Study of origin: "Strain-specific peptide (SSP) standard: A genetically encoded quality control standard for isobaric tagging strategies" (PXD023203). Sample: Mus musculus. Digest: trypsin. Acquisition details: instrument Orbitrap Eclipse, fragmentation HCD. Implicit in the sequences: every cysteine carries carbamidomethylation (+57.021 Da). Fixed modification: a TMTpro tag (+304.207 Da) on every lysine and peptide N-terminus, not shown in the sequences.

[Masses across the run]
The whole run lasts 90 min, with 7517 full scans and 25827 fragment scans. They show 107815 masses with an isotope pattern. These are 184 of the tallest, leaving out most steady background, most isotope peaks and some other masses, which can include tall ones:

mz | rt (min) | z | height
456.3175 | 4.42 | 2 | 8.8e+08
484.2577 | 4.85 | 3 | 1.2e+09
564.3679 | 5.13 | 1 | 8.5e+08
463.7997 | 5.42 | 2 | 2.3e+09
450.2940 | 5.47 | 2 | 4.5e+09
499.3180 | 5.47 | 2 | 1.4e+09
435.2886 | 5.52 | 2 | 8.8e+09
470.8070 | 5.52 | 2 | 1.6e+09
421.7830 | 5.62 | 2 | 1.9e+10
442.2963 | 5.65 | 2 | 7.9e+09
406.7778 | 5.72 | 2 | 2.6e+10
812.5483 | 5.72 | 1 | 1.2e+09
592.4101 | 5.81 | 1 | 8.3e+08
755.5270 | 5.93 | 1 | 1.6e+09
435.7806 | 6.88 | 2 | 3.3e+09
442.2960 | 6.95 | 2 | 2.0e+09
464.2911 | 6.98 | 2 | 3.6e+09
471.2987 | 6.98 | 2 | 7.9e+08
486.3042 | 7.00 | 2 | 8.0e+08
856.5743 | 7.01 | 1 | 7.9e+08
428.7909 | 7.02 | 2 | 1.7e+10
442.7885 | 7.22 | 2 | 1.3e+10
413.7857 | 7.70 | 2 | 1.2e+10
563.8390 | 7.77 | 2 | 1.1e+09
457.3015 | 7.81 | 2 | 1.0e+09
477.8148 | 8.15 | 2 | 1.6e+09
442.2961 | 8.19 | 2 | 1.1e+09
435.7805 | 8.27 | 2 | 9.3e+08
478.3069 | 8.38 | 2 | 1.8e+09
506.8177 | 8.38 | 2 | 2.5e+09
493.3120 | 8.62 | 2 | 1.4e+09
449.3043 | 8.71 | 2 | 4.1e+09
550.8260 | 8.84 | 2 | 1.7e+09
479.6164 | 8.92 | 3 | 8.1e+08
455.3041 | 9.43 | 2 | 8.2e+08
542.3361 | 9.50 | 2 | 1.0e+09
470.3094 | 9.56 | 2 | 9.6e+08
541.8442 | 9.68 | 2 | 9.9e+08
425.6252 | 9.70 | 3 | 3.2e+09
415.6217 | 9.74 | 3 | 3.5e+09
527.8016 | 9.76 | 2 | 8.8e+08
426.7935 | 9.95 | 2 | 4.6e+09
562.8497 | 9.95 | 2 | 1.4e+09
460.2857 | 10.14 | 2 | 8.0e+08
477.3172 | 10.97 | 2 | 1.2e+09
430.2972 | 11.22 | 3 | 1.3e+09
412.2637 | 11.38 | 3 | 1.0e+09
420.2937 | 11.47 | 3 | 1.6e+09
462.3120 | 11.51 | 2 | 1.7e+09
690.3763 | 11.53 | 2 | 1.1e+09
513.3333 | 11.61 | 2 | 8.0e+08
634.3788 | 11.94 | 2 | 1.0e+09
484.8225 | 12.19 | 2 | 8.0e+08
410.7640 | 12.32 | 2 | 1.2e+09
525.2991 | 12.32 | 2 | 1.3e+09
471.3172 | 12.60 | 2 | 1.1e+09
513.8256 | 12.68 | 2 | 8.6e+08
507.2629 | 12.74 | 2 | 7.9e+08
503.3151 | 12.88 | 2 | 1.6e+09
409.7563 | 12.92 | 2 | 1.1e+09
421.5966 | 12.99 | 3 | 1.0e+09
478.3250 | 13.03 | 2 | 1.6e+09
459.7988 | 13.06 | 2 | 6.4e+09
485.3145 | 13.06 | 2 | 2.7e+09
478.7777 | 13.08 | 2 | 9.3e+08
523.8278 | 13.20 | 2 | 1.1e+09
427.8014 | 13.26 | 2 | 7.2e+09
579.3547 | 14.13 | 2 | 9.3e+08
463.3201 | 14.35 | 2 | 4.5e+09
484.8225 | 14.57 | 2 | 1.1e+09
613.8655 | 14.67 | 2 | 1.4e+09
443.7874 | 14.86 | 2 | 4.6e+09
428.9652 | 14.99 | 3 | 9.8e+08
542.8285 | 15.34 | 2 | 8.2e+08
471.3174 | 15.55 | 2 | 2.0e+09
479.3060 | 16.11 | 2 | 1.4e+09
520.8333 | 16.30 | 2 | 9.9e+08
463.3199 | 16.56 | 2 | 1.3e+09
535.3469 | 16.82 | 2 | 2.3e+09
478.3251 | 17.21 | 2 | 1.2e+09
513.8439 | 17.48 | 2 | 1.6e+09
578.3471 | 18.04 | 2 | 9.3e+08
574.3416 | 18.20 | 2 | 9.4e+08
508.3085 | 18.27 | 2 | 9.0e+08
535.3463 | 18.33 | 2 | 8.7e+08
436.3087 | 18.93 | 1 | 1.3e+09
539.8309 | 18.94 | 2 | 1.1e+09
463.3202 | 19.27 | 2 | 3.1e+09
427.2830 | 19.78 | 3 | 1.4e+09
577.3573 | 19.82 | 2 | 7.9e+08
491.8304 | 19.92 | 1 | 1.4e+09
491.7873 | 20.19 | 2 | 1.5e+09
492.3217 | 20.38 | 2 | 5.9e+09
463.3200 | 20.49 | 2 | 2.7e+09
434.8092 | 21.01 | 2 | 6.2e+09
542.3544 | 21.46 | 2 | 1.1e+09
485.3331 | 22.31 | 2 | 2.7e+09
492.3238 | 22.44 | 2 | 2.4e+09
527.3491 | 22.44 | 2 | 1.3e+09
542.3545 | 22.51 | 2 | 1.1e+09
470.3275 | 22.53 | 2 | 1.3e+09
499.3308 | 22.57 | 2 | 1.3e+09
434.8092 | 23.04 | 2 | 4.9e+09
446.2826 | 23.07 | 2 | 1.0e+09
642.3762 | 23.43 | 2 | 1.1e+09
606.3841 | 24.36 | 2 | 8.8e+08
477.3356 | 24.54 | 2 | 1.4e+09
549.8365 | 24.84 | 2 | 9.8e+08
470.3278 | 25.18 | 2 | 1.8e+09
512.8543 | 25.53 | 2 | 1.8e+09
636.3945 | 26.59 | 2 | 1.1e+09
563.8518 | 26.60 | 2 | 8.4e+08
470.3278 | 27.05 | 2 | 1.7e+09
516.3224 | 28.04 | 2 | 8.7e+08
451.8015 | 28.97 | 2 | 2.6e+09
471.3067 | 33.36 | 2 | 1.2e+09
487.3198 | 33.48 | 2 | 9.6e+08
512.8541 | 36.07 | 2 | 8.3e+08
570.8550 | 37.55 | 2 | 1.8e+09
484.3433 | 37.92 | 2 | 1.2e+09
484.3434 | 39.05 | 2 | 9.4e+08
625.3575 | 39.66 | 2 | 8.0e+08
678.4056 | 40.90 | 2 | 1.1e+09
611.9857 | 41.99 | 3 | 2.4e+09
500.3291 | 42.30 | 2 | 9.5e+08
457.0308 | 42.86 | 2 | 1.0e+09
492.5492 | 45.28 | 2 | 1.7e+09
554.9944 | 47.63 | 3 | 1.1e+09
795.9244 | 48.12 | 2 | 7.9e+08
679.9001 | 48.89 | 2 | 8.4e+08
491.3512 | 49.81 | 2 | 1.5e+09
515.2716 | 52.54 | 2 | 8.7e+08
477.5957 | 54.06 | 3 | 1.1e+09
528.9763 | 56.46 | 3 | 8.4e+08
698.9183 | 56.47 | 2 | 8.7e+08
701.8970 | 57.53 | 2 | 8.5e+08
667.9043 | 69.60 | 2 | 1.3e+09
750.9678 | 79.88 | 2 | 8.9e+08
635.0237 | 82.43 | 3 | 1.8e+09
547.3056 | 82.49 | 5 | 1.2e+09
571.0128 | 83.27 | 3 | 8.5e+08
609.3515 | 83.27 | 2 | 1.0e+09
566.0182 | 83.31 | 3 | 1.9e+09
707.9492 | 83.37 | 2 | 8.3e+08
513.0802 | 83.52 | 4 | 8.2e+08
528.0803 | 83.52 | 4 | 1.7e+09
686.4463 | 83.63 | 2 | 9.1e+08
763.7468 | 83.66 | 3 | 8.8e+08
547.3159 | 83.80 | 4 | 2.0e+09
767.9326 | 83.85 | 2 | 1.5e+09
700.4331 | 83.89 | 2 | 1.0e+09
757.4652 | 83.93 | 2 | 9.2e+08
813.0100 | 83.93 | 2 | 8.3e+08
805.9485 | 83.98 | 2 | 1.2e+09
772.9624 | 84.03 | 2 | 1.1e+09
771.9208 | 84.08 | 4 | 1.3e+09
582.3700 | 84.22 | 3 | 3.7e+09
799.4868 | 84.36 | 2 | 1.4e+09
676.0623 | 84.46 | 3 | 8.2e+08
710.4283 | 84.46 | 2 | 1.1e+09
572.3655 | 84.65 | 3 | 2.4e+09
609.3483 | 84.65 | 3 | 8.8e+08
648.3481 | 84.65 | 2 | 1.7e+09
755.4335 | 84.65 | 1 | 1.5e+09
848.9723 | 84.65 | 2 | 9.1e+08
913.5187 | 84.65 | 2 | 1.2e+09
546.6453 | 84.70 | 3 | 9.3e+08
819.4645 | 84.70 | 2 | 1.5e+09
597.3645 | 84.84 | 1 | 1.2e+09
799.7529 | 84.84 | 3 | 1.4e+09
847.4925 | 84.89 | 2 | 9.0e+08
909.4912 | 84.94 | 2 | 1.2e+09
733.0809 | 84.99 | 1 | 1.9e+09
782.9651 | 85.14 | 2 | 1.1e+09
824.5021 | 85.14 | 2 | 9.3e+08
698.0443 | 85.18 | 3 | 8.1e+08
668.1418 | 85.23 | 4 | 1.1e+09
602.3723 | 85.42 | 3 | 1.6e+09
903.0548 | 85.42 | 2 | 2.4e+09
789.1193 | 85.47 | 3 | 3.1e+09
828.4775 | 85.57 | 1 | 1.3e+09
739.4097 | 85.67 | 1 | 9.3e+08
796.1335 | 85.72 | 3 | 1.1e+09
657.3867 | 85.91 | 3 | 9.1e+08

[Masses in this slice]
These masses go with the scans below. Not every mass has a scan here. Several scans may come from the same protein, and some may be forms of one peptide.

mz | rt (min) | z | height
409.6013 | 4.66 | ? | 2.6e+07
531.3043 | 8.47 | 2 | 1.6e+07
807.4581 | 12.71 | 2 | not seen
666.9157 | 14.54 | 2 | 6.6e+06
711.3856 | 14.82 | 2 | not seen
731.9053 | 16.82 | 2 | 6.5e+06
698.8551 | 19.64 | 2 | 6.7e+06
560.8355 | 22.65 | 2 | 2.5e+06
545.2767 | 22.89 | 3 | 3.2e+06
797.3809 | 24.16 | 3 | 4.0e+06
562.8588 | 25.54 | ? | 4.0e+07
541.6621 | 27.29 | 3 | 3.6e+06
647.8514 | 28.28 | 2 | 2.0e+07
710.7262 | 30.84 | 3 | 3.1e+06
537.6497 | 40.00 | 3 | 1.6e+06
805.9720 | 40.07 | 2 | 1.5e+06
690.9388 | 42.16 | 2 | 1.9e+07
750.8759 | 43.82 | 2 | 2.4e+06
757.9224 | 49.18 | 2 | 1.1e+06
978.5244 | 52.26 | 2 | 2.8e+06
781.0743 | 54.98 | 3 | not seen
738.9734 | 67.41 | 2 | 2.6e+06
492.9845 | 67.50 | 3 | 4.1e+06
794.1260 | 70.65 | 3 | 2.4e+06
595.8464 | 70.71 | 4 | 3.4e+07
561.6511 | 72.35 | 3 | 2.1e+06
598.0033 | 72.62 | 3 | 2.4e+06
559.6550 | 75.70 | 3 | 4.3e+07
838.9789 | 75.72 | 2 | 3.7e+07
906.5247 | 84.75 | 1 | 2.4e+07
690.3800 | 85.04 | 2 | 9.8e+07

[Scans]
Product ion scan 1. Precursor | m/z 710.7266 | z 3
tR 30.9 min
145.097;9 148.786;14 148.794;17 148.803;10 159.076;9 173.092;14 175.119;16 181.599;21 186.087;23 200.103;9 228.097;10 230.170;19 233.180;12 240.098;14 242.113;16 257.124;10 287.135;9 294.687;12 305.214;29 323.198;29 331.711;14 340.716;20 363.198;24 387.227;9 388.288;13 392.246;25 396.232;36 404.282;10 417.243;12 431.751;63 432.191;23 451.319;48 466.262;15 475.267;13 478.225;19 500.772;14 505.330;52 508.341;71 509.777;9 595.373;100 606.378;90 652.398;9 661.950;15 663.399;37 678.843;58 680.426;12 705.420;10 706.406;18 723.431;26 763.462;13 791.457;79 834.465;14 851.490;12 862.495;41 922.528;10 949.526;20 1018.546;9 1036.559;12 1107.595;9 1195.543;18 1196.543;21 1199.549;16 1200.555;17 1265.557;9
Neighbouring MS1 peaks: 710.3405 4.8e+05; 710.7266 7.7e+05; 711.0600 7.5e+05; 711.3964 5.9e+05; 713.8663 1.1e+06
Interpretation: SLTGQASSATAQQSGK - 0.99
Source protein: Acyl-CoA dehydrogenase family member 10 (Acad10, Q8K370)
Fragment matches: y3+ (595.373) | b3+ (606.378) | b5+ (791.457) | y2+ (508.341) | b2+ (505.330) | y1+ (451.319) | b6+ (862.495) | b4+ (663.399) | intact tag (305.214) | y4+ (723.431) | b1+ (392.246) | internal-GQ (186.087) | b7+ (949.526) | y4-NH3+ (706.406) | internal-AT (173.092) | y5-NH3+ (834.465) | a5+ (763.462) | b8+ (1036.559) | y5+ (851.490) | y5-H2O++ (417.243) | y6+ (922.528) | y4-H2O+ (705.420) | internal-QQ (257.124) | internal-AT-CO (145.097) | b8-H2O+ (1018.546) | b9+ (1107.595) | internal-TG (159.076) | internal-TGQ (287.135) | internal-QA (200.103)

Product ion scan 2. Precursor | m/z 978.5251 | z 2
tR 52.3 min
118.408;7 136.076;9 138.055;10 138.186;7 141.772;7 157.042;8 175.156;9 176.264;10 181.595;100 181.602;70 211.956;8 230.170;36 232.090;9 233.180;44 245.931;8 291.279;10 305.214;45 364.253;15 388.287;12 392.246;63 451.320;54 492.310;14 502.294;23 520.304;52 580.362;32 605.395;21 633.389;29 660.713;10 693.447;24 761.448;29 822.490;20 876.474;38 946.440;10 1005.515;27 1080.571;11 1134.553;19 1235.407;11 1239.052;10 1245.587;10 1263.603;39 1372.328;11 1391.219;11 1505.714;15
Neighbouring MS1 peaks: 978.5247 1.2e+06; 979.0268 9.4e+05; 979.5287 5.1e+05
Interpretation: SQLQDEEELEK - 0.99
Source protein: Cytochrome P450 4A12B (Cyp4a12b, A2A974)
Fragment matches: b1+ (392.246) | y1+ (451.320) | b2+ (520.304) | intact tag (305.214) | b8+ (1263.603) | b5+ (876.474) | y2+ (580.362) | b4+ (761.448) | b3+ (633.389) | b6+ (1005.515) | y3+ (693.447) | b2-H2O+ (502.294) | a3+ (605.395) | y4+ (822.490) | b7+ (1134.553) | a1+ (364.253) | a2+ (492.310) | y6+ (1080.571) | b8-H2O+ (1245.587)

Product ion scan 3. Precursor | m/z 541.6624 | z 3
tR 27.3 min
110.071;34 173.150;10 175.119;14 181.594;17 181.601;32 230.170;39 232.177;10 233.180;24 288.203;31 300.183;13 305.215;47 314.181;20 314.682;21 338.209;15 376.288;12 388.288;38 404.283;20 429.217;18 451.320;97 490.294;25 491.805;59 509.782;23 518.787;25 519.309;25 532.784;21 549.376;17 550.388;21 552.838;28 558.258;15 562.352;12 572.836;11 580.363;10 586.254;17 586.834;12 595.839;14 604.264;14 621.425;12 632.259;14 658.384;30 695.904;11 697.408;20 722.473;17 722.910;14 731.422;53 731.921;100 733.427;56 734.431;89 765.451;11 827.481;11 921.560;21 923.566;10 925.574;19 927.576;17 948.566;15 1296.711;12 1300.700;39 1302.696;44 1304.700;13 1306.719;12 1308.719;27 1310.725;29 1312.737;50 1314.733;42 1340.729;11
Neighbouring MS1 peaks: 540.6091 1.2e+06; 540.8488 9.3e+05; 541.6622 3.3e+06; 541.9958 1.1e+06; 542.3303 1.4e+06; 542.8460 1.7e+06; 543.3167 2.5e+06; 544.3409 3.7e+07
Interpretation: VDRPETAVK - 0.99
Source protein: Acyl-CoA dehydrogenase family member 10 (Acad10, Q8K370)
Fragment matches: y1+ (451.320) | intact tag (305.215) | b3-NH3+ (658.384) | y7++ (552.838) | b2+ (519.309) | y2+ (550.388) | b1+ (404.283) | y4+ (722.473) | b3++ (338.209) | y6+ (948.566) | y3+ (621.425) | a1+ (376.288) | b8++ (586.834)

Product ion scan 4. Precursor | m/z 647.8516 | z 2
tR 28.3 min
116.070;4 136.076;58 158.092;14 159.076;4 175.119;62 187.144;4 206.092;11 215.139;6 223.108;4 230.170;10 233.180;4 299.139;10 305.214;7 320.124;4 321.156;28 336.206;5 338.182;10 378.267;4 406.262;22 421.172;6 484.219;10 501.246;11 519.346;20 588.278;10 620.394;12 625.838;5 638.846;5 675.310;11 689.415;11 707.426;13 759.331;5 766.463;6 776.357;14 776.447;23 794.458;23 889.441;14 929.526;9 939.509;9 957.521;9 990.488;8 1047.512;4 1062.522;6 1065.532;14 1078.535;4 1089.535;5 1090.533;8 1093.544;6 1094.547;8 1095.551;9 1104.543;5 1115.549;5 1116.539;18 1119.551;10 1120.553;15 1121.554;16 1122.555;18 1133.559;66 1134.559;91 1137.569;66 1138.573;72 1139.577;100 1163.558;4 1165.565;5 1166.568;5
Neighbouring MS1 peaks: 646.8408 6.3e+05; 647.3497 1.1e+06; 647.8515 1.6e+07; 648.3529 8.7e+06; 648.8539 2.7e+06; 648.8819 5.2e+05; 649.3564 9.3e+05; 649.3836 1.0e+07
Interpretation: TITSSYYR - 0.99
Source protein: Ras-related protein Rab-1A (Rab1a, P62821) (or a close relative)
Fragment matches: y1+ (175.119) | imm Y (136.076) | y2-NH3+ (321.156) | b5-H2O+ (776.447) | b5+ (794.458) | b1+ (406.262) | b2+ (519.346) | y1-NH3+ (158.092) | y6+ (776.357) | y7+ (889.441) | b4+ (707.426) | b3+ (620.394) | y5+ (675.310) | b4-H2O+ (689.415) | y3+ (501.246) | y2+ (338.182) | y4+ (588.278) | y3-NH3+ (484.219) | b6+ (957.521) | a6+ (929.526) | b6-H2O+ (939.509) | intact tag (305.214) | a5+ (766.463) | prec-H2O++ (638.846) | y6-NH3+ (759.331) | a1+ (378.267)

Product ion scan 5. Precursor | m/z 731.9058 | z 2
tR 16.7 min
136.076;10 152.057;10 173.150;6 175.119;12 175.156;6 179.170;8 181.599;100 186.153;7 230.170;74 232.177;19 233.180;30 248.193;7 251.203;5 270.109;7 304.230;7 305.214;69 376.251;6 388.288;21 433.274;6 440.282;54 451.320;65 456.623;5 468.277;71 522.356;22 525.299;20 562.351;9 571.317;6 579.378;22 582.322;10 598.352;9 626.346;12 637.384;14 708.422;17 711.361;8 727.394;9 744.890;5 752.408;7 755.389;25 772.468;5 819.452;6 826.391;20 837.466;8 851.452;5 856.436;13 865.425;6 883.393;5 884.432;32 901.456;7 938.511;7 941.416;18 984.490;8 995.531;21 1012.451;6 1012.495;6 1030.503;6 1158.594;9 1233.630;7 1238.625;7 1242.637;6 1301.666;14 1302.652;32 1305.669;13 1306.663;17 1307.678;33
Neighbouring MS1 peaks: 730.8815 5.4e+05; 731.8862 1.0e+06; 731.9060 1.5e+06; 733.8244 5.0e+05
Interpretation: YGTEEQK - 0.99
Source protein: Acyl-CoA dehydrogenase family member 10 (Acad10, Q8K370)
Fragment matches: b1+ (468.277) | intact tag (305.214) | y1+ (451.320) | a1+ (440.282) | b5+ (884.432) | b4+ (755.389) | y2+ (579.378) | y6+ (995.531) | b2+ (525.299) | y3+ (708.422) | a5+ (856.436) | b3+ (626.346) | imm Y (136.076) | y2-NH3+ (562.351) | a3+ (598.352) | a4+ (727.394) | y4+ (837.466) | a6+ (984.490) | y5+ (938.511) | y4-H2O+ (819.452) | b6+ (1012.495)

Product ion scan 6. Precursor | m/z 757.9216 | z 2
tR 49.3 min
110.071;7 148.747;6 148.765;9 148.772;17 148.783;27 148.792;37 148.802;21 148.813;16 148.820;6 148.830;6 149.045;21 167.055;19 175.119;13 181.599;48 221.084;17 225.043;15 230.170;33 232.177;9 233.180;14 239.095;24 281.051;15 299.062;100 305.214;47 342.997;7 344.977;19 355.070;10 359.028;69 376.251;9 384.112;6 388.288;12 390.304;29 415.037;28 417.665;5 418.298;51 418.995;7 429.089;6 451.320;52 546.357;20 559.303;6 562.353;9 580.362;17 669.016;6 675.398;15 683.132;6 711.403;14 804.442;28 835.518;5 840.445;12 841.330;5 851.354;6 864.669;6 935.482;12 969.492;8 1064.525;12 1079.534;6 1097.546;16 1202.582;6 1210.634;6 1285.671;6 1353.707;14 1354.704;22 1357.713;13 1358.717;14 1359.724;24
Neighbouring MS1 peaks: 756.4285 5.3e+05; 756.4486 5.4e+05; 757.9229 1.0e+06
Interpretation: IQEEMEK - 0.99
Source protein: Unconventional myosin-VI (Myo6, Q64331)
Fragment matches: y1+ (451.320) | b1+ (418.298) | intact tag (305.214) | a1+ (390.304) | b4+ (804.442) | b2+ (546.357) | y2+ (580.362) | y6+ (1097.546) | b3+ (675.398) | y3+ (711.403) | y4+ (840.445) | b5+ (935.482) | b6+ (1064.525) | y2-H2O+ (562.353) | y5+ (969.492) | y6-H2O+ (1079.534)

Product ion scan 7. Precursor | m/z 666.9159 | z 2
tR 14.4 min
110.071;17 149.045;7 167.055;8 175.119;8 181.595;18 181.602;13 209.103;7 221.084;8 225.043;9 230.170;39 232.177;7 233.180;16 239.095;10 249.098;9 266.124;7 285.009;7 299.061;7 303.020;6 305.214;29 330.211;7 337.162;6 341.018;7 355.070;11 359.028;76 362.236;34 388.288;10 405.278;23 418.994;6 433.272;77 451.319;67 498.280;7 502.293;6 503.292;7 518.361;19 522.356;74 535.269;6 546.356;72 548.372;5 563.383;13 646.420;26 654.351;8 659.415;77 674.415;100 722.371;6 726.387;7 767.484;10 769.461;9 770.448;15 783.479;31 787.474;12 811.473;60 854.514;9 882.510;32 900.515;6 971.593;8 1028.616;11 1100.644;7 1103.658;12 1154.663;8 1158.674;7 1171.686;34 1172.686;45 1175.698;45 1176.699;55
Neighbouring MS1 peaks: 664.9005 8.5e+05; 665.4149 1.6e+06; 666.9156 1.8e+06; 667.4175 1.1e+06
Interpretation: GALQHAK - 0.99
Source protein: Cystathionine gamma-lyase (Cth, Q8VCN5)
Fragment matches: b4+ (674.415) | b2+ (433.272) | y3+ (659.415) | y2+ (522.356) | b3+ (546.356) | y1+ (451.319) | b5+ (811.473) | b1+ (362.236) | b6+ (882.510) | a5+ (783.479) | intact tag (305.214) | a4+ (646.420) | a2+ (405.278) | a3+ (518.361) | imm H (110.071) | y4-NH3+ (770.448) | y4+ (787.474) | y4-H2O+ (769.461) | a6+ (854.514) | y6+ (971.593) | internal-HA (209.103) | internal-QH (266.124) | internal-QHA (337.162)

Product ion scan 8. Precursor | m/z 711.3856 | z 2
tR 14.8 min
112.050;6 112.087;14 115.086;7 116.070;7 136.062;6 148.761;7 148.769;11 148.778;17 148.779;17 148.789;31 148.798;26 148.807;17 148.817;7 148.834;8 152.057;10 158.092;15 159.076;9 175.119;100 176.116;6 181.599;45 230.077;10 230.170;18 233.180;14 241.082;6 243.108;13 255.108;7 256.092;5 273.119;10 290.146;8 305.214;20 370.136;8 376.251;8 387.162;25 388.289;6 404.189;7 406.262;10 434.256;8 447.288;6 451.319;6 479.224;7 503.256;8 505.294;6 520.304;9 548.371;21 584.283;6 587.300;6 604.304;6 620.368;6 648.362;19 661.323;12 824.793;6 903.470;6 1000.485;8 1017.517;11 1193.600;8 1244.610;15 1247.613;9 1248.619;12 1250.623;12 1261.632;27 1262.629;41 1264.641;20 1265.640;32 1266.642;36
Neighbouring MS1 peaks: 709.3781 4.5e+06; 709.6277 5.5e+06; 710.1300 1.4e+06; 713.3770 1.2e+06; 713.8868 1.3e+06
Interpretation: TNQIGTVNDR - 0.99
Source protein: IST1 homolog (Ist1, Q9CX00)
Fragment matches: y1+ (175.119) | y3-NH3+ (387.162) | intact tag (305.214) | b3+ (648.362) | y1-NH3+ (158.092) | imm R-NH3 (112.087) | y6+ (661.323) | b1+ (406.262) | y2-NH3+ (273.119) | b2+ (520.304) | y2+ (290.146) | y4+ (503.256) | y3+ (404.189) | y5+ (604.304) | a3+ (620.368)

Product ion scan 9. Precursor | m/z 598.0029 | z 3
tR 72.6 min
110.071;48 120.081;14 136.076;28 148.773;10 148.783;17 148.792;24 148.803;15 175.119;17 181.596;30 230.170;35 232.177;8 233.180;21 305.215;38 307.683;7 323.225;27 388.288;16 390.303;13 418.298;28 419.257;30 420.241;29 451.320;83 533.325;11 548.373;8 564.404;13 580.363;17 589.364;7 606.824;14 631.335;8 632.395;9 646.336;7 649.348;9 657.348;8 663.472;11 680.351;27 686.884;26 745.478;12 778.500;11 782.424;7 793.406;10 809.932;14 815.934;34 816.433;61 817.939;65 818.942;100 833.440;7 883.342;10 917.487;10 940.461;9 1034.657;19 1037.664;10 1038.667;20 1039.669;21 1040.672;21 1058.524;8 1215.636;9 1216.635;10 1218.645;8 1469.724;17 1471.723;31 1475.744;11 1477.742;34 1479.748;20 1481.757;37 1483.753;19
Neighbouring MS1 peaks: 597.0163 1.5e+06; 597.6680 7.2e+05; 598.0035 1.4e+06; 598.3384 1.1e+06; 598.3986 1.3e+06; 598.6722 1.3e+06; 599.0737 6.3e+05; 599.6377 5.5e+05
Interpretation: DTQLITVDEK, carrying a sodium ion in place of a proton (+21.982 Da) at an undetermined site - 0.90
Source protein: NADH dehydrogenase [ubiquinone] iron-sulfur protein 4, mitochondrial (Ndufs4, Q9CXZ1)
Fragment matches: y1+ (451.320) | y4+ (816.433) | intact tag (305.215) | b1+ (420.241) | y9++ (686.884) | y2+ (580.363) | y5+ (917.487) | b3+ (649.348) | b3-H2O+ (631.335)

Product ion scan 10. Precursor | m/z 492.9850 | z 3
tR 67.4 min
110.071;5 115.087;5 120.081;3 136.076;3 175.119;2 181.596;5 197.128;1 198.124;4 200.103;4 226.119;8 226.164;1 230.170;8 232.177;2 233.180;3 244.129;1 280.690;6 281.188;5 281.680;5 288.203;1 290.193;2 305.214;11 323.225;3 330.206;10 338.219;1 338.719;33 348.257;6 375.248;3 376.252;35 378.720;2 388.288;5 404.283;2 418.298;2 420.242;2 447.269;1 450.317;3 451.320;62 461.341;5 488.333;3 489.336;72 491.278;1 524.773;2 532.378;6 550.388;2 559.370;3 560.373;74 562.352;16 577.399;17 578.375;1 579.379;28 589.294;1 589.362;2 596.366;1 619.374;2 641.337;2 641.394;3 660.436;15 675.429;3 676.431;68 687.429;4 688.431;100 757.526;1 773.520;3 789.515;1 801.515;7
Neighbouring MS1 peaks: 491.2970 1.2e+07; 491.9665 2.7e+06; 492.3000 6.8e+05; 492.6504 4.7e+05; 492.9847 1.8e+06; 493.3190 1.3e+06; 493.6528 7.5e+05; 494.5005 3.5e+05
Interpretation: ALAQIPQK - 0.99
Source protein: UDP-glucuronosyltransferase 2B17 (Ugt2b17, P17717) (or a close relative)
Fragment matches: b4+ (688.431) | b3+ (560.373) | b2+ (489.336) | y3+ (676.431) | y1+ (451.320) | b1+ (376.252) | y3++ (338.719) | y2+ (579.379) | y2-NH3+ (562.352) | a4+ (660.436) | intact tag (305.214) | y3-NH3++ (330.206) | internal-PQ (226.119) | b5+ (801.515) | a3+ (532.378) | a1+ (348.257) | y2-NH3++ (281.680) | a2+ (461.341) | internal-PQ-CO (198.124) | internal-AQ (200.103) | a5+ (773.520) | y2++ (290.193) | y4+ (789.515) | y1++ (226.164)

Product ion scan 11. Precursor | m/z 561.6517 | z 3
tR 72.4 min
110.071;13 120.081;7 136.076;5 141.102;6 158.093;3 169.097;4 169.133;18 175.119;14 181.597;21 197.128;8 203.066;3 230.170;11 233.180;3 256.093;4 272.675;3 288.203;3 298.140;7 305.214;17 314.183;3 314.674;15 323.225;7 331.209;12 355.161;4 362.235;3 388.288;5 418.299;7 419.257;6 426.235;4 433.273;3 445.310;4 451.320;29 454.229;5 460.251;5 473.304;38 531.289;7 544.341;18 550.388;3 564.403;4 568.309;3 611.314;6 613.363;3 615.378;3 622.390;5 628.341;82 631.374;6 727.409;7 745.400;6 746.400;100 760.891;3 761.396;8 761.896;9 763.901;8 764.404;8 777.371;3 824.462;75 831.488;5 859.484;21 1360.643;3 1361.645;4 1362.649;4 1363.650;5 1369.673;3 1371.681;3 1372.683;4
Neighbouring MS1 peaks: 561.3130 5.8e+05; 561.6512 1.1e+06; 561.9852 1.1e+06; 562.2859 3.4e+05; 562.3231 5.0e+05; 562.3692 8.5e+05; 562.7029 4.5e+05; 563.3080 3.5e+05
Interpretation: PAASDLPVPAEGVR - 0.99
Source protein: Caldesmon 1 (Cald1, E9QA16)
Fragment matches: b5+ (746.400) | y6+ (628.341) | y8+ (824.462) | b2+ (473.304) | b6+ (859.484) | b3+ (544.341) | internal-PV-CO (169.133) | intact tag (305.214) | y6++ (314.674) | y1+ (175.119) | y3+ (331.209) | internal-PV (197.128) | y7+ (727.409) | y5+ (531.289) | internal-PAE (298.140) | y6-NH3+ (611.314) | internal-PA-CO (141.102) | b4+ (631.374) | a6+ (831.488) | y4+ (460.251) | internal-PAEGV (454.229) | internal-PAEG (355.161) | a2+ (445.310) | internal-PA (169.097) | internal-SD (203.066) | y1-NH3+ (158.093) | b4-H2O+ (613.363) | y3-NH3+ (314.183)

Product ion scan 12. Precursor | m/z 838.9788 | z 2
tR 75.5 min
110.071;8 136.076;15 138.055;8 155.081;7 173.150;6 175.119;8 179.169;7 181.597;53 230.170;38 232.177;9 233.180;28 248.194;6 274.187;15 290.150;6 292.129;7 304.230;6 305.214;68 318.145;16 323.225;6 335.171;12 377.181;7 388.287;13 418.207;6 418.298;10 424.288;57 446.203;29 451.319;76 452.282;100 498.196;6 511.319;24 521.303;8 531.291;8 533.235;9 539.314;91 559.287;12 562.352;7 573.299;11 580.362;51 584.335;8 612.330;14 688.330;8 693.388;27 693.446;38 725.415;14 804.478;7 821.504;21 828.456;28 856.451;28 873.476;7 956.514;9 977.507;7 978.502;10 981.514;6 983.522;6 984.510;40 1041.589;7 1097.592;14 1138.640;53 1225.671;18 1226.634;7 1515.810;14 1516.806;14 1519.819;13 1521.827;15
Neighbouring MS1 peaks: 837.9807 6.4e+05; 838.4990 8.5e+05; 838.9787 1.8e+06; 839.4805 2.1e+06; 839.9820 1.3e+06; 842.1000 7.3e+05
Interpretation: FSPGYQIEK - 0.99
Source protein: UDP-glucuronosyltransferase 2B17 (Ugt2b17, P17717)
Fragment matches: b1+ (452.282) | b2+ (539.314) | y1+ (451.319) | intact tag (305.214) | a1+ (424.288) | y7+ (1138.640) | y2+ (580.362) | b6+ (984.510) | y3+ (693.446) | internal-PGYQ (446.203) | b5+ (856.451) | a5+ (828.456) | b4+ (693.388) | a2+ (511.319) | y4+ (821.504) | y8+ (1225.671) | internal-PGY (318.145) | imm Y (136.076) | b7+ (1097.592) | internal-PGYQI (559.287) | a6+ (956.514) | internal-PGYQIE (688.330) | y6++ (521.303) | internal-PG (155.081) | y4-NH3+ (804.478) | y2-H2O+ (562.352) | internal-YQ (292.129) | b8+ (1226.634) | y6+ (1041.589)

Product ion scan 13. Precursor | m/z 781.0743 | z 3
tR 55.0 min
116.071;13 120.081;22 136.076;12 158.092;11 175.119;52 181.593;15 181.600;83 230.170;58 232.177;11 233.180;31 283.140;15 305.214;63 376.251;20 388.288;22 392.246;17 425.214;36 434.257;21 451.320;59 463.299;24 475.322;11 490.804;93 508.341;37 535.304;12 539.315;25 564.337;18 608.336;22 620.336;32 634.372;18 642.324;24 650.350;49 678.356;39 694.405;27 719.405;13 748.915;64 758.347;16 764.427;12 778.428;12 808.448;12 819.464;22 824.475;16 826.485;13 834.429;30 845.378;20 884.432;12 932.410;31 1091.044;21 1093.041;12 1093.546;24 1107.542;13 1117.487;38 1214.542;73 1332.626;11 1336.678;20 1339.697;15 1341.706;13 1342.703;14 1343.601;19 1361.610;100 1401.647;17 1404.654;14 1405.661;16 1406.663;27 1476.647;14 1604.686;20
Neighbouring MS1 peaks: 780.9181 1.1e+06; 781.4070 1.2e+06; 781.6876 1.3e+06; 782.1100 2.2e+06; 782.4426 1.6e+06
Interpretation: KQDFPGQSSGFEYSR - 0.99
Source protein: Cystathionine gamma-lyase (Cth, Q8VCN5)
Fragment matches: y12+ (1361.610) | b3++ (490.804) | y11+ (1214.542) | b8++ (748.915) | intact tag (305.214) | y1+ (175.119) | y10+ (1117.487) | y3+ (425.214) | y8+ (932.410) | imm F (120.081) | y14+ (1604.686) | y7+ (845.378) | y12-H2O+ (1343.601) | b4++ (564.337) | y6+ (758.347) | internal-PGQ (283.140) | y13+ (1476.647) | imm Y (136.076) | y1-NH3+ (158.092)

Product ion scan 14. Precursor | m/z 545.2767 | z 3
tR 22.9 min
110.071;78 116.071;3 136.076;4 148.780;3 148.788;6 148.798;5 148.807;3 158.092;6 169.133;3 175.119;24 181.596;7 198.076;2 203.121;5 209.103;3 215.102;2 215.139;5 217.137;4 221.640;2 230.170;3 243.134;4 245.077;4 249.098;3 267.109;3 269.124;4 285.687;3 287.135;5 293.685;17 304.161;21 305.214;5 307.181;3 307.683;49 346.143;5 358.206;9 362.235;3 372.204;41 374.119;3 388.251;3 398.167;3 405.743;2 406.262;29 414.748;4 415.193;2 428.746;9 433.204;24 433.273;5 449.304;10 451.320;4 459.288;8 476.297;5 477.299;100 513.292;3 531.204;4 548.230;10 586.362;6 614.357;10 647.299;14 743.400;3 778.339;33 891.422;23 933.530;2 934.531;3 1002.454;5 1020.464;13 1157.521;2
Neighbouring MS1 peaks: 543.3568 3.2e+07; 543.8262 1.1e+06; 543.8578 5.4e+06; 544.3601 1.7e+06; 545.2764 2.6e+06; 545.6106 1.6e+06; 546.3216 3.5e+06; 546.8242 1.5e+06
Interpretation: TAHEIMVDEER - 0.99
Source protein: Large ribosomal subunit protein uL1m (Mrpl1, Q99N96)
Fragment matches: b2+ (477.299) | imm H (110.071) | b3++ (307.683) | b4++ (372.204) | y6+ (778.339) | b1+ (406.262) | y3+ (433.204) | y1+ (175.119) | y7+ (891.422) | y2+ (304.161) | y5+ (647.299) | y8+ (1020.464) | y4+ (548.230) | a2+ (449.304) | b3+ (614.357) | b5++ (428.746) | b2-H2O+ (459.288) | y1-NH3+ (158.092) | a3+ (586.362) | internal-EI-CO (215.139) | intact tag (305.214) | y2-NH3+ (287.135) | y8-H2O+ (1002.454) | internal-MVD (346.143) | internal-DE (245.077) | internal-EI (243.134) | y4-NH3+ (531.204) | b4+ (743.400) | internal-AH (209.103) | internal-HE-H2O (249.098) | internal-DEE (374.119) | internal-HE (267.109) | y3-H2O+ (415.193) | y9+ (1157.521) | internal-VD (215.102)

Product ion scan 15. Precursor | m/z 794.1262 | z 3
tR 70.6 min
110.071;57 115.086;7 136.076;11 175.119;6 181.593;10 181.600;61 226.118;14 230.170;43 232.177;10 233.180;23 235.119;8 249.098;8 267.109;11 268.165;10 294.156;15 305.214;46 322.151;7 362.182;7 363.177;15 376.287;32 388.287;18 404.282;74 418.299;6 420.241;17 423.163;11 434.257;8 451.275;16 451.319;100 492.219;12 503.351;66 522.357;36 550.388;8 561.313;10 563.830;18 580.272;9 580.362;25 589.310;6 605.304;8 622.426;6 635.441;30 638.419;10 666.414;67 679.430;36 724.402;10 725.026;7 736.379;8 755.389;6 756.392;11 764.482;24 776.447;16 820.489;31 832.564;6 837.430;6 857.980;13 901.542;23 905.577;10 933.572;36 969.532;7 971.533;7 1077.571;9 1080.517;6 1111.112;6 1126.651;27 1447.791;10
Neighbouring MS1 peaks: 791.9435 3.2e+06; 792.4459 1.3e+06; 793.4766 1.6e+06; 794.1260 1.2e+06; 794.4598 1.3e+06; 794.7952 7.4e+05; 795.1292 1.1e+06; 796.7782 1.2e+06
Interpretation: VVYPGLPSHPQHELAK - 0.99
Source protein: Cystathionine gamma-lyase (Cth, Q8VCN5)
Fragment matches: y1+ (451.319) | b1+ (404.282) | b3+ (666.414) | b2+ (503.351) | imm H (110.071) | intact tag (305.214) | y2+ (522.357) | b6+ (933.572) | a1+ (376.287) | b5+ (820.489) | y3+ (635.441) | y7+ (1126.651) | y4+ (764.482) | y5+ (901.542) | y7++ (563.830) | y5++ (451.275) | internal-HPQ (363.177) | internal-PQ (226.118) | y13++ (857.980) | internal-PQHE (492.219) | imm Y (136.076) | internal-HE (267.109) | internal-PGL (268.165) | y10++ (724.402) | y10+ (1447.791) | a6+ (905.577) | a3+ (638.419) | internal-PQHEL (605.304) | internal-HE-H2O (249.098) | internal-HP (235.119) | internal-PSH (322.151) | internal-PGLPSH (589.310)

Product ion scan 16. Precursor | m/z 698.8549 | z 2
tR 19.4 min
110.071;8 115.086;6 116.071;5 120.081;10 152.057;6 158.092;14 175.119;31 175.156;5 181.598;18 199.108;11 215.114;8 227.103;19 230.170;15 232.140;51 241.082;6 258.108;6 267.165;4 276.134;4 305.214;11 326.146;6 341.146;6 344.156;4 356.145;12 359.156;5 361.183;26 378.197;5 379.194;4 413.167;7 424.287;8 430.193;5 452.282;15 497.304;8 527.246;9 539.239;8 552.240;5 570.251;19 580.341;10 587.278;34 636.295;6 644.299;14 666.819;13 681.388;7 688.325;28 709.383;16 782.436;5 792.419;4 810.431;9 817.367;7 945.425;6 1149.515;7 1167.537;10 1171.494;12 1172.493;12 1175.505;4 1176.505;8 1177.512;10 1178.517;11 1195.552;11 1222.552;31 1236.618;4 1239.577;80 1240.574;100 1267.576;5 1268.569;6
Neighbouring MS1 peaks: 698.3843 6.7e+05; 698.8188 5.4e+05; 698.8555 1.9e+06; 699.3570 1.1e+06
Interpretation: FQETPEEGR - 0.75; else anything else - 0.25
Fragment matches: y2+ (232.140) | y5+ (587.278) | y1+ (175.119) | y6+ (688.325) | y3+ (361.183) | y5-NH3+ (570.251) | b3+ (709.383) | b1+ (452.282) | y1-NH3+ (158.092) | internal-PEE (356.145) | intact tag (305.214) | b2+ (580.341) | imm F (120.081) | b4+ (810.431) | a1+ (424.287) | y2-NH3+ (215.114) | a3+ (681.388) | y7+ (817.367) | internal-PEEG (413.167) | internal-QET-H2O (341.146) | y8+ (945.425) | a4+ (782.436) | internal-QET (359.156) | y3-NH3+ (344.156) | b4-H2O+ (792.419)

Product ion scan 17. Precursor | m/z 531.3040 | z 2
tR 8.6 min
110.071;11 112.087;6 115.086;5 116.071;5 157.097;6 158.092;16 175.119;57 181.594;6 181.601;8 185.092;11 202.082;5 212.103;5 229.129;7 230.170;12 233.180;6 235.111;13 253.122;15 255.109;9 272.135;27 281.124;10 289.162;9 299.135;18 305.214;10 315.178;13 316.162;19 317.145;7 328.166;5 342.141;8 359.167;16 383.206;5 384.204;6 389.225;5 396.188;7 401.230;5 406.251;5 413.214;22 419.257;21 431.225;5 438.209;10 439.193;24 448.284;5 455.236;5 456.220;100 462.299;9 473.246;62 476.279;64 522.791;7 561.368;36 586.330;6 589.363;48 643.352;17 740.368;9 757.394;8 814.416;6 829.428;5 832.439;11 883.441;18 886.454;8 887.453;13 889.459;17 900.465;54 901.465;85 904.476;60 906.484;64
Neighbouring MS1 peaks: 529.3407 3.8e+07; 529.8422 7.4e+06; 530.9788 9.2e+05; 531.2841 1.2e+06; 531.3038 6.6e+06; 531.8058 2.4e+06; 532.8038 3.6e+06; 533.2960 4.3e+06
Interpretation: NGIPSNR - 0.99
Source protein: Acyl-protein thioesterase 1 (Lypla1, P97823)
Fragment matches: y4-NH3+ (456.220) | b2+ (476.279) | y4+ (473.246) | y1+ (175.119) | b3+ (589.363) | a3+ (561.368) | y2-NH3+ (272.135) | b1+ (419.257) | internal-PSN (299.135) | y6+ (643.352) | y1-NH3+ (158.092) | y3-NH3+ (359.167) | internal-PS (185.092) | intact tag (305.214) | internal-PSN-H2O (281.124) | y2+ (289.162) | prec-NH3++ (522.791) | internal-PS-CO (157.097) | imm R-NH3 (112.087) | y5+ (586.330) | y4-H2O+ (455.236) | a2+ (448.284) | internal-SN (202.082)

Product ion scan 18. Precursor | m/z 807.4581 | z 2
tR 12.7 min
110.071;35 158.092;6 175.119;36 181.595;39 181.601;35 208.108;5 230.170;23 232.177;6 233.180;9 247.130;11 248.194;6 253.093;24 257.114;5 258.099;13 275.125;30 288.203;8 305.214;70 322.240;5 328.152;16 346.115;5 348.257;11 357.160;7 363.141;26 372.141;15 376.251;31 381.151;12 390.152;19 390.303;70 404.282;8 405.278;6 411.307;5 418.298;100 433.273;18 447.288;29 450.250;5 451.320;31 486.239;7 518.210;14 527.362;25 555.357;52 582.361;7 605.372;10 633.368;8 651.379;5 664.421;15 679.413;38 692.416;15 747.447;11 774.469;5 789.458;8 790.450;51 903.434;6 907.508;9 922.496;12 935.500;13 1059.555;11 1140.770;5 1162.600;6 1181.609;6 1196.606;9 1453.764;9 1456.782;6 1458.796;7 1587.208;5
Interpretation: IHHDQPMK - 0.99
Source protein: UDP-glucuronosyltransferase 2B17 (Ugt2b17, P17717)
Fragment matches: b1+ (418.298) | a1+ (390.303) | intact tag (305.214) | b2+ (555.357) | y4-NH3+ (790.450) | y3+ (679.413) | imm H (110.071) | y1+ (451.320) | internal-HH (275.125) | a2+ (527.362) | internal-HD (253.093) | internal-HHD (390.152) | a3+ (664.421) | b3+ (692.416) | internal-HHDQ (518.210) | b5+ (935.500) | internal-HDQ (381.151) | y5+ (922.496) | y6+ (1059.555) | internal-HH-CO (247.130) | y7+ (1196.606) | a5+ (907.508) | y4-H2O+ (789.458) | internal-QPM (357.160) | y2+ (582.361)

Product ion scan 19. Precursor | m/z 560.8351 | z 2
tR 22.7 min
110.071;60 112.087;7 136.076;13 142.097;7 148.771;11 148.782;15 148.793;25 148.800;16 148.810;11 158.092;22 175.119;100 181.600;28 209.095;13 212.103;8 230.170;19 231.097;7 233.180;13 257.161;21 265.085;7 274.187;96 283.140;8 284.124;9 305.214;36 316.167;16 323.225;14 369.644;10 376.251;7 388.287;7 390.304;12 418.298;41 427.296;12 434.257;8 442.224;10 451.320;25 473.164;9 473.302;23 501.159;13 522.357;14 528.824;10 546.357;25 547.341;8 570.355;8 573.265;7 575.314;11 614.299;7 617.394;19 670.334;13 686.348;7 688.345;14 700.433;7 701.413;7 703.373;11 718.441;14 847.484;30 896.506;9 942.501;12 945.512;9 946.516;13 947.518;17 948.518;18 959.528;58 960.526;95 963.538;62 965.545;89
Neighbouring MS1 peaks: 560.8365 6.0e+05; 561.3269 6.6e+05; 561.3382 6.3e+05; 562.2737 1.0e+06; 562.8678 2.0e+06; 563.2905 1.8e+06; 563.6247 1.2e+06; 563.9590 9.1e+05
Interpretation: LQATEVR - 0.99
Source protein: Multifunctional methyltransferase subunit TRM112-like protein (Trmt112, Q9DCG9)
Fragment matches: y1+ (175.119) | y2+ (274.187) | b1+ (418.298) | intact tag (305.214) | b5+ (847.484) | b2+ (546.357) | y1-NH3+ (158.092) | y2-NH3+ (257.161) | b3+ (617.394) | b4+ (718.441) | a1+ (390.304) | y5+ (575.314) | y6+ (703.373) | b4-NH3+ (701.413) | imm R-NH3 (112.087) | b4-H2O+ (700.433) | y6-NH3+ (686.348)

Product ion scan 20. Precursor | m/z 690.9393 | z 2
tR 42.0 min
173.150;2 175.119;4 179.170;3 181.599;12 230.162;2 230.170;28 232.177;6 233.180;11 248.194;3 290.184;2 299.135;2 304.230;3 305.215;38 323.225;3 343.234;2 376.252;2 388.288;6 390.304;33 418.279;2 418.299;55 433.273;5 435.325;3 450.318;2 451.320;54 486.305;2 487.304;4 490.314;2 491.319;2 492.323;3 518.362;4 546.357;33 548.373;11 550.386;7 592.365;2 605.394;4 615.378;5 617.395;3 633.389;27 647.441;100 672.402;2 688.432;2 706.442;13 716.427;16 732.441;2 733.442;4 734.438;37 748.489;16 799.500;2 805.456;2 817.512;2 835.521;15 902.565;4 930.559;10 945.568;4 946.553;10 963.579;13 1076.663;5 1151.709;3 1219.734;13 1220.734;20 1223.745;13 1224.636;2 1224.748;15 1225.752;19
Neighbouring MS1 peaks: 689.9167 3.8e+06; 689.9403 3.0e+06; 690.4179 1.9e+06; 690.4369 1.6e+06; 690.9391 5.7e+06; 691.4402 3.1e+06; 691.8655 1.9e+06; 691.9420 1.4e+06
Interpretation: IQSTPVK - 0.99
Source protein: Ras-related protein Rab-1A (Rab1a, P62821)
Fragment matches: y3+ (647.441) | b1+ (418.299) | y1+ (451.320) | intact tag (305.215) | b4+ (734.438) | b2+ (546.357) | a1+ (390.304) | b3+ (633.389) | b4-H2O+ (716.427) | y4+ (748.489) | y5+ (835.521) | y6+ (963.579) | a4+ (706.442) | y6-NH3+ (946.553) | b6+ (930.559) | y2+ (550.386) | b3-H2O+ (615.378) | a2+ (518.362) | a3+ (605.394) | y6-H2O+ (945.568) | a6+ (902.565) | y5-H2O+ (817.512)

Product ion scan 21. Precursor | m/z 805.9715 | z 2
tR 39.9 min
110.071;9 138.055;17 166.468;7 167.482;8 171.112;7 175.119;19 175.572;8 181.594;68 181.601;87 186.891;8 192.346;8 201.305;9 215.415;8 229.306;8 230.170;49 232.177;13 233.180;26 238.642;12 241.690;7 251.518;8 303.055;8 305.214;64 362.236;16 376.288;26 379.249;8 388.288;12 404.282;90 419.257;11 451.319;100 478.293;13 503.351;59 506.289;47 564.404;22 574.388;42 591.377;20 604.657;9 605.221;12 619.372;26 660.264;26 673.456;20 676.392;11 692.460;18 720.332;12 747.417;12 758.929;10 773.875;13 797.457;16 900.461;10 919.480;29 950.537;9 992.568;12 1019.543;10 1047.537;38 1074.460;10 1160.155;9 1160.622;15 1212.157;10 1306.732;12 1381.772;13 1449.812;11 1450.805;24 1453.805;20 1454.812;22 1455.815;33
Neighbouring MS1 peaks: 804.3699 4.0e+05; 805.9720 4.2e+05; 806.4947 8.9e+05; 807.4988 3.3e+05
Interpretation: GGSLGENQIK - 0.99
Source protein: Caldesmon 1 (Cald1, E9QA16)
Fragment matches: y1+ (451.319) | intact tag (305.214) | b3+ (506.289) | b8+ (1047.537) | b7+ (919.480) | b4+ (619.372) | y2+ (564.404) | a4+ (591.377) | y3+ (692.460) | prec-NH3++ (797.457) | b1+ (362.236) | b9+ (1160.622) | a3+ (478.293) | y6+ (992.568) | b2+ (419.257) | b5+ (676.392) | a8+ (1019.543)

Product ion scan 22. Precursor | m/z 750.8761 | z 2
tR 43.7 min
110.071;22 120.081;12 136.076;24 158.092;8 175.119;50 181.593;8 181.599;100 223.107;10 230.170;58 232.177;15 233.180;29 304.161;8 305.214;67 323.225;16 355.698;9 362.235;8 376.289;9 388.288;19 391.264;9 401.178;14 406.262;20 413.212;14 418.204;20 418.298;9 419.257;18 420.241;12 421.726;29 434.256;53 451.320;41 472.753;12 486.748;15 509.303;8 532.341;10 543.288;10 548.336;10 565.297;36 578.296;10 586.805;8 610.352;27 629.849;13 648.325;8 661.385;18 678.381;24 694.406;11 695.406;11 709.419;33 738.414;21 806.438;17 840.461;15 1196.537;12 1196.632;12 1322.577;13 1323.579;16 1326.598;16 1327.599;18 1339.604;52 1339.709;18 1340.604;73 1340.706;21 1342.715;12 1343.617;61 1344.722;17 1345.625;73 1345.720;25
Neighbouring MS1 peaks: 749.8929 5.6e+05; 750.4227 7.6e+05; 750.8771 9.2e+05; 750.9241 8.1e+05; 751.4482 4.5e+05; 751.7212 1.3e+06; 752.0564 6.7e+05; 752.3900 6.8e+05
Interpretation: GFTVMNENER - 0.90
Source protein: Choline-phosphate cytidylyltransferase A (Pcyt1a, P49586)
Fragment matches: intact tag (305.214) | y1+ (175.119) | b4+ (709.419) | b3+ (610.352) | y3+ (418.204) | b5+ (840.461) | y3-NH3+ (401.178) | imm F (120.081) | b1+ (362.235) | b2+ (509.303) | y1-NH3+ (158.092) | y2+ (304.161)

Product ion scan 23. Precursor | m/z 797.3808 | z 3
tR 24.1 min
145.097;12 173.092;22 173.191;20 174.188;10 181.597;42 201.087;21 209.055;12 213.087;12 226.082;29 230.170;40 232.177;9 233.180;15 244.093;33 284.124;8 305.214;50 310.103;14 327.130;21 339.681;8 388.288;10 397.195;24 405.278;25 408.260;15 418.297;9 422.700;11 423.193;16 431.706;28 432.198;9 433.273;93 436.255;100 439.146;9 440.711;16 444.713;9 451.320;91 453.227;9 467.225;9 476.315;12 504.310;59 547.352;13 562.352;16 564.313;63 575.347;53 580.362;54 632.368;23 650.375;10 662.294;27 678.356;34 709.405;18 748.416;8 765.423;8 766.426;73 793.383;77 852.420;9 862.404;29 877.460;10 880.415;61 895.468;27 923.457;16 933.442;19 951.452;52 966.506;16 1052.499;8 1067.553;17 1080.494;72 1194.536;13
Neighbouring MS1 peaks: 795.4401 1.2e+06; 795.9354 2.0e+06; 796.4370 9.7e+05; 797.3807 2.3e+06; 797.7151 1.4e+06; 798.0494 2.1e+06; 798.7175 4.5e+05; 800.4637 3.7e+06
Interpretation: MQNDSAENETAEGEEK - 0.99
Source protein: Caldesmon 1 (Cald1, E9QA16)
Fragment matches: b1+ (436.255) | y1+ (451.320) | b4+ (793.383) | y4+ (766.426) | b7+ (1080.494) | b2+ (564.313) | b5+ (880.415) | y2+ (580.362) | b6+ (951.452) | intact tag (305.214) | b3+ (678.356) | internal-EN (244.093) | internal-EN-H2O (226.082) | b5-H2O+ (862.404) | y5+ (895.468) | internal-TA (173.092) | internal-AE (201.087) | b6-H2O+ (933.442) | y3+ (709.405) | y7+ (1067.553) | a6+ (923.457) | y2-H2O+ (562.352) | y6+ (966.506) | a1+ (408.260) | b8+ (1194.536) | internal-TA-CO (145.097) | y5-H2O+ (877.460) | a5+ (852.420) | y4-H2O+ (748.416) | a7+ (1052.499)

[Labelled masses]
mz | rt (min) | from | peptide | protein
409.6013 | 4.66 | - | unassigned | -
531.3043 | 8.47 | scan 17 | NGIPSNR | Lypla1
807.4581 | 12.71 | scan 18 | IHHDQPMK | Ugt2b17
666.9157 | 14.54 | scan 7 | GALQHAK | Cth
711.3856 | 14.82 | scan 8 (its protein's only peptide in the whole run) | TNQIGTVNDR | Ist1 (rests on one peptide)
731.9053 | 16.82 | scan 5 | YGTEEQK | Acad10
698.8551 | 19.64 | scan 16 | FQETPEEGR (uncertain) | -
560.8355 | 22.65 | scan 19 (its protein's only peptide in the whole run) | LQATEVR | Trmt112 (rests on one peptide)
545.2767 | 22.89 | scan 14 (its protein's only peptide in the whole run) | TAHEIMVDEER | Mrpl1 (rests on one peptide)
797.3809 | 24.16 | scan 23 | MQNDSAENETAEGEEK | Cald1
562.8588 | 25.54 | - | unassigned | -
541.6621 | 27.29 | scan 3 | VDRPETAVK | Acad10
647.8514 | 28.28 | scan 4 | TITSSYYR | Rab1a (or a close relative)
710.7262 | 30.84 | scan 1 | SLTGQASSATAQQSGK | Acad10
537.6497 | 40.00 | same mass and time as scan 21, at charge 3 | GGSLGENQIK | Cald1
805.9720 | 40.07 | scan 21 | GGSLGENQIK | Cald1
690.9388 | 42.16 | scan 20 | IQSTPVK | Rab1a
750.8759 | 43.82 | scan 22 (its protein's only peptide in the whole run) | GFTVMNENER | Pcyt1a (rests on one peptide)
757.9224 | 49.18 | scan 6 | IQEEMEK | Myo6
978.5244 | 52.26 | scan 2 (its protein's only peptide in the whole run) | SQLQDEEELEK | Cyp4a12b (rests on one peptide)
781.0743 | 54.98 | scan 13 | KQDFPGQSSGFEYSR | Cth
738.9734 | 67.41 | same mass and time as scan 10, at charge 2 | ALAQIPQK | Ugt2b17 (or a close relative)
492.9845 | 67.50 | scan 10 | ALAQIPQK | Ugt2b17 (or a close relative)
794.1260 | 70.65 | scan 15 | VVYPGLPSHPQHELAK | Cth
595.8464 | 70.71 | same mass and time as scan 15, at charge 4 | VVYPGLPSHPQHELAK | Cth
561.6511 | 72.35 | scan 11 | PAASDLPVPAEGVR | Cald1
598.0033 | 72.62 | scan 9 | DTQLITVDEK + a sodium ion in place of a proton (+21.982 Da) (site open) | Ndufs4
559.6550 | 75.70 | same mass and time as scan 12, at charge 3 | FSPGYQIEK | Ugt2b17
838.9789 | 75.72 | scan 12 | FSPGYQIEK | Ugt2b17
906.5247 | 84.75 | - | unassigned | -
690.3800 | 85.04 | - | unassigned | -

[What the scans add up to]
- Scans 1, 3 and 5: 3 peptides of Acyl-CoA dehydrogenase family member 10 (Acad10, Q8K370). These scans cover residues 231-239, 569-584 and 770-776 of its 1069 residues.
- Scans 4 and 20: 2 peptides of Ras-related protein Rab-1A (Rab1a, P62821). These scans cover residues 75-82 and 192-198 of its 205 residues. 1 of the peptides could also come from a close relative.
- Scans 7, 13 and 15: 3 peptides of Cystathionine gamma-lyase (Cth, Q8VCN5). These scans cover residues 47-61, 288-303 and 319-325 of its 398 residues.
- Scans 10, 12 and 18: 3 peptides of UDP-glucuronosyltransferase 2B17 (Ugt2b17, P17717). These scans cover residues 175-183, 328-335 and 449-456 of its 530 residues. 1 of the peptides could also come from a close relative.
- Scans 11, 21 and 23: 3 peptides of Caldesmon 1 (Cald1, E9QA16). These scans cover residues 137-152, 198-207 and 440-453 of its 536 residues.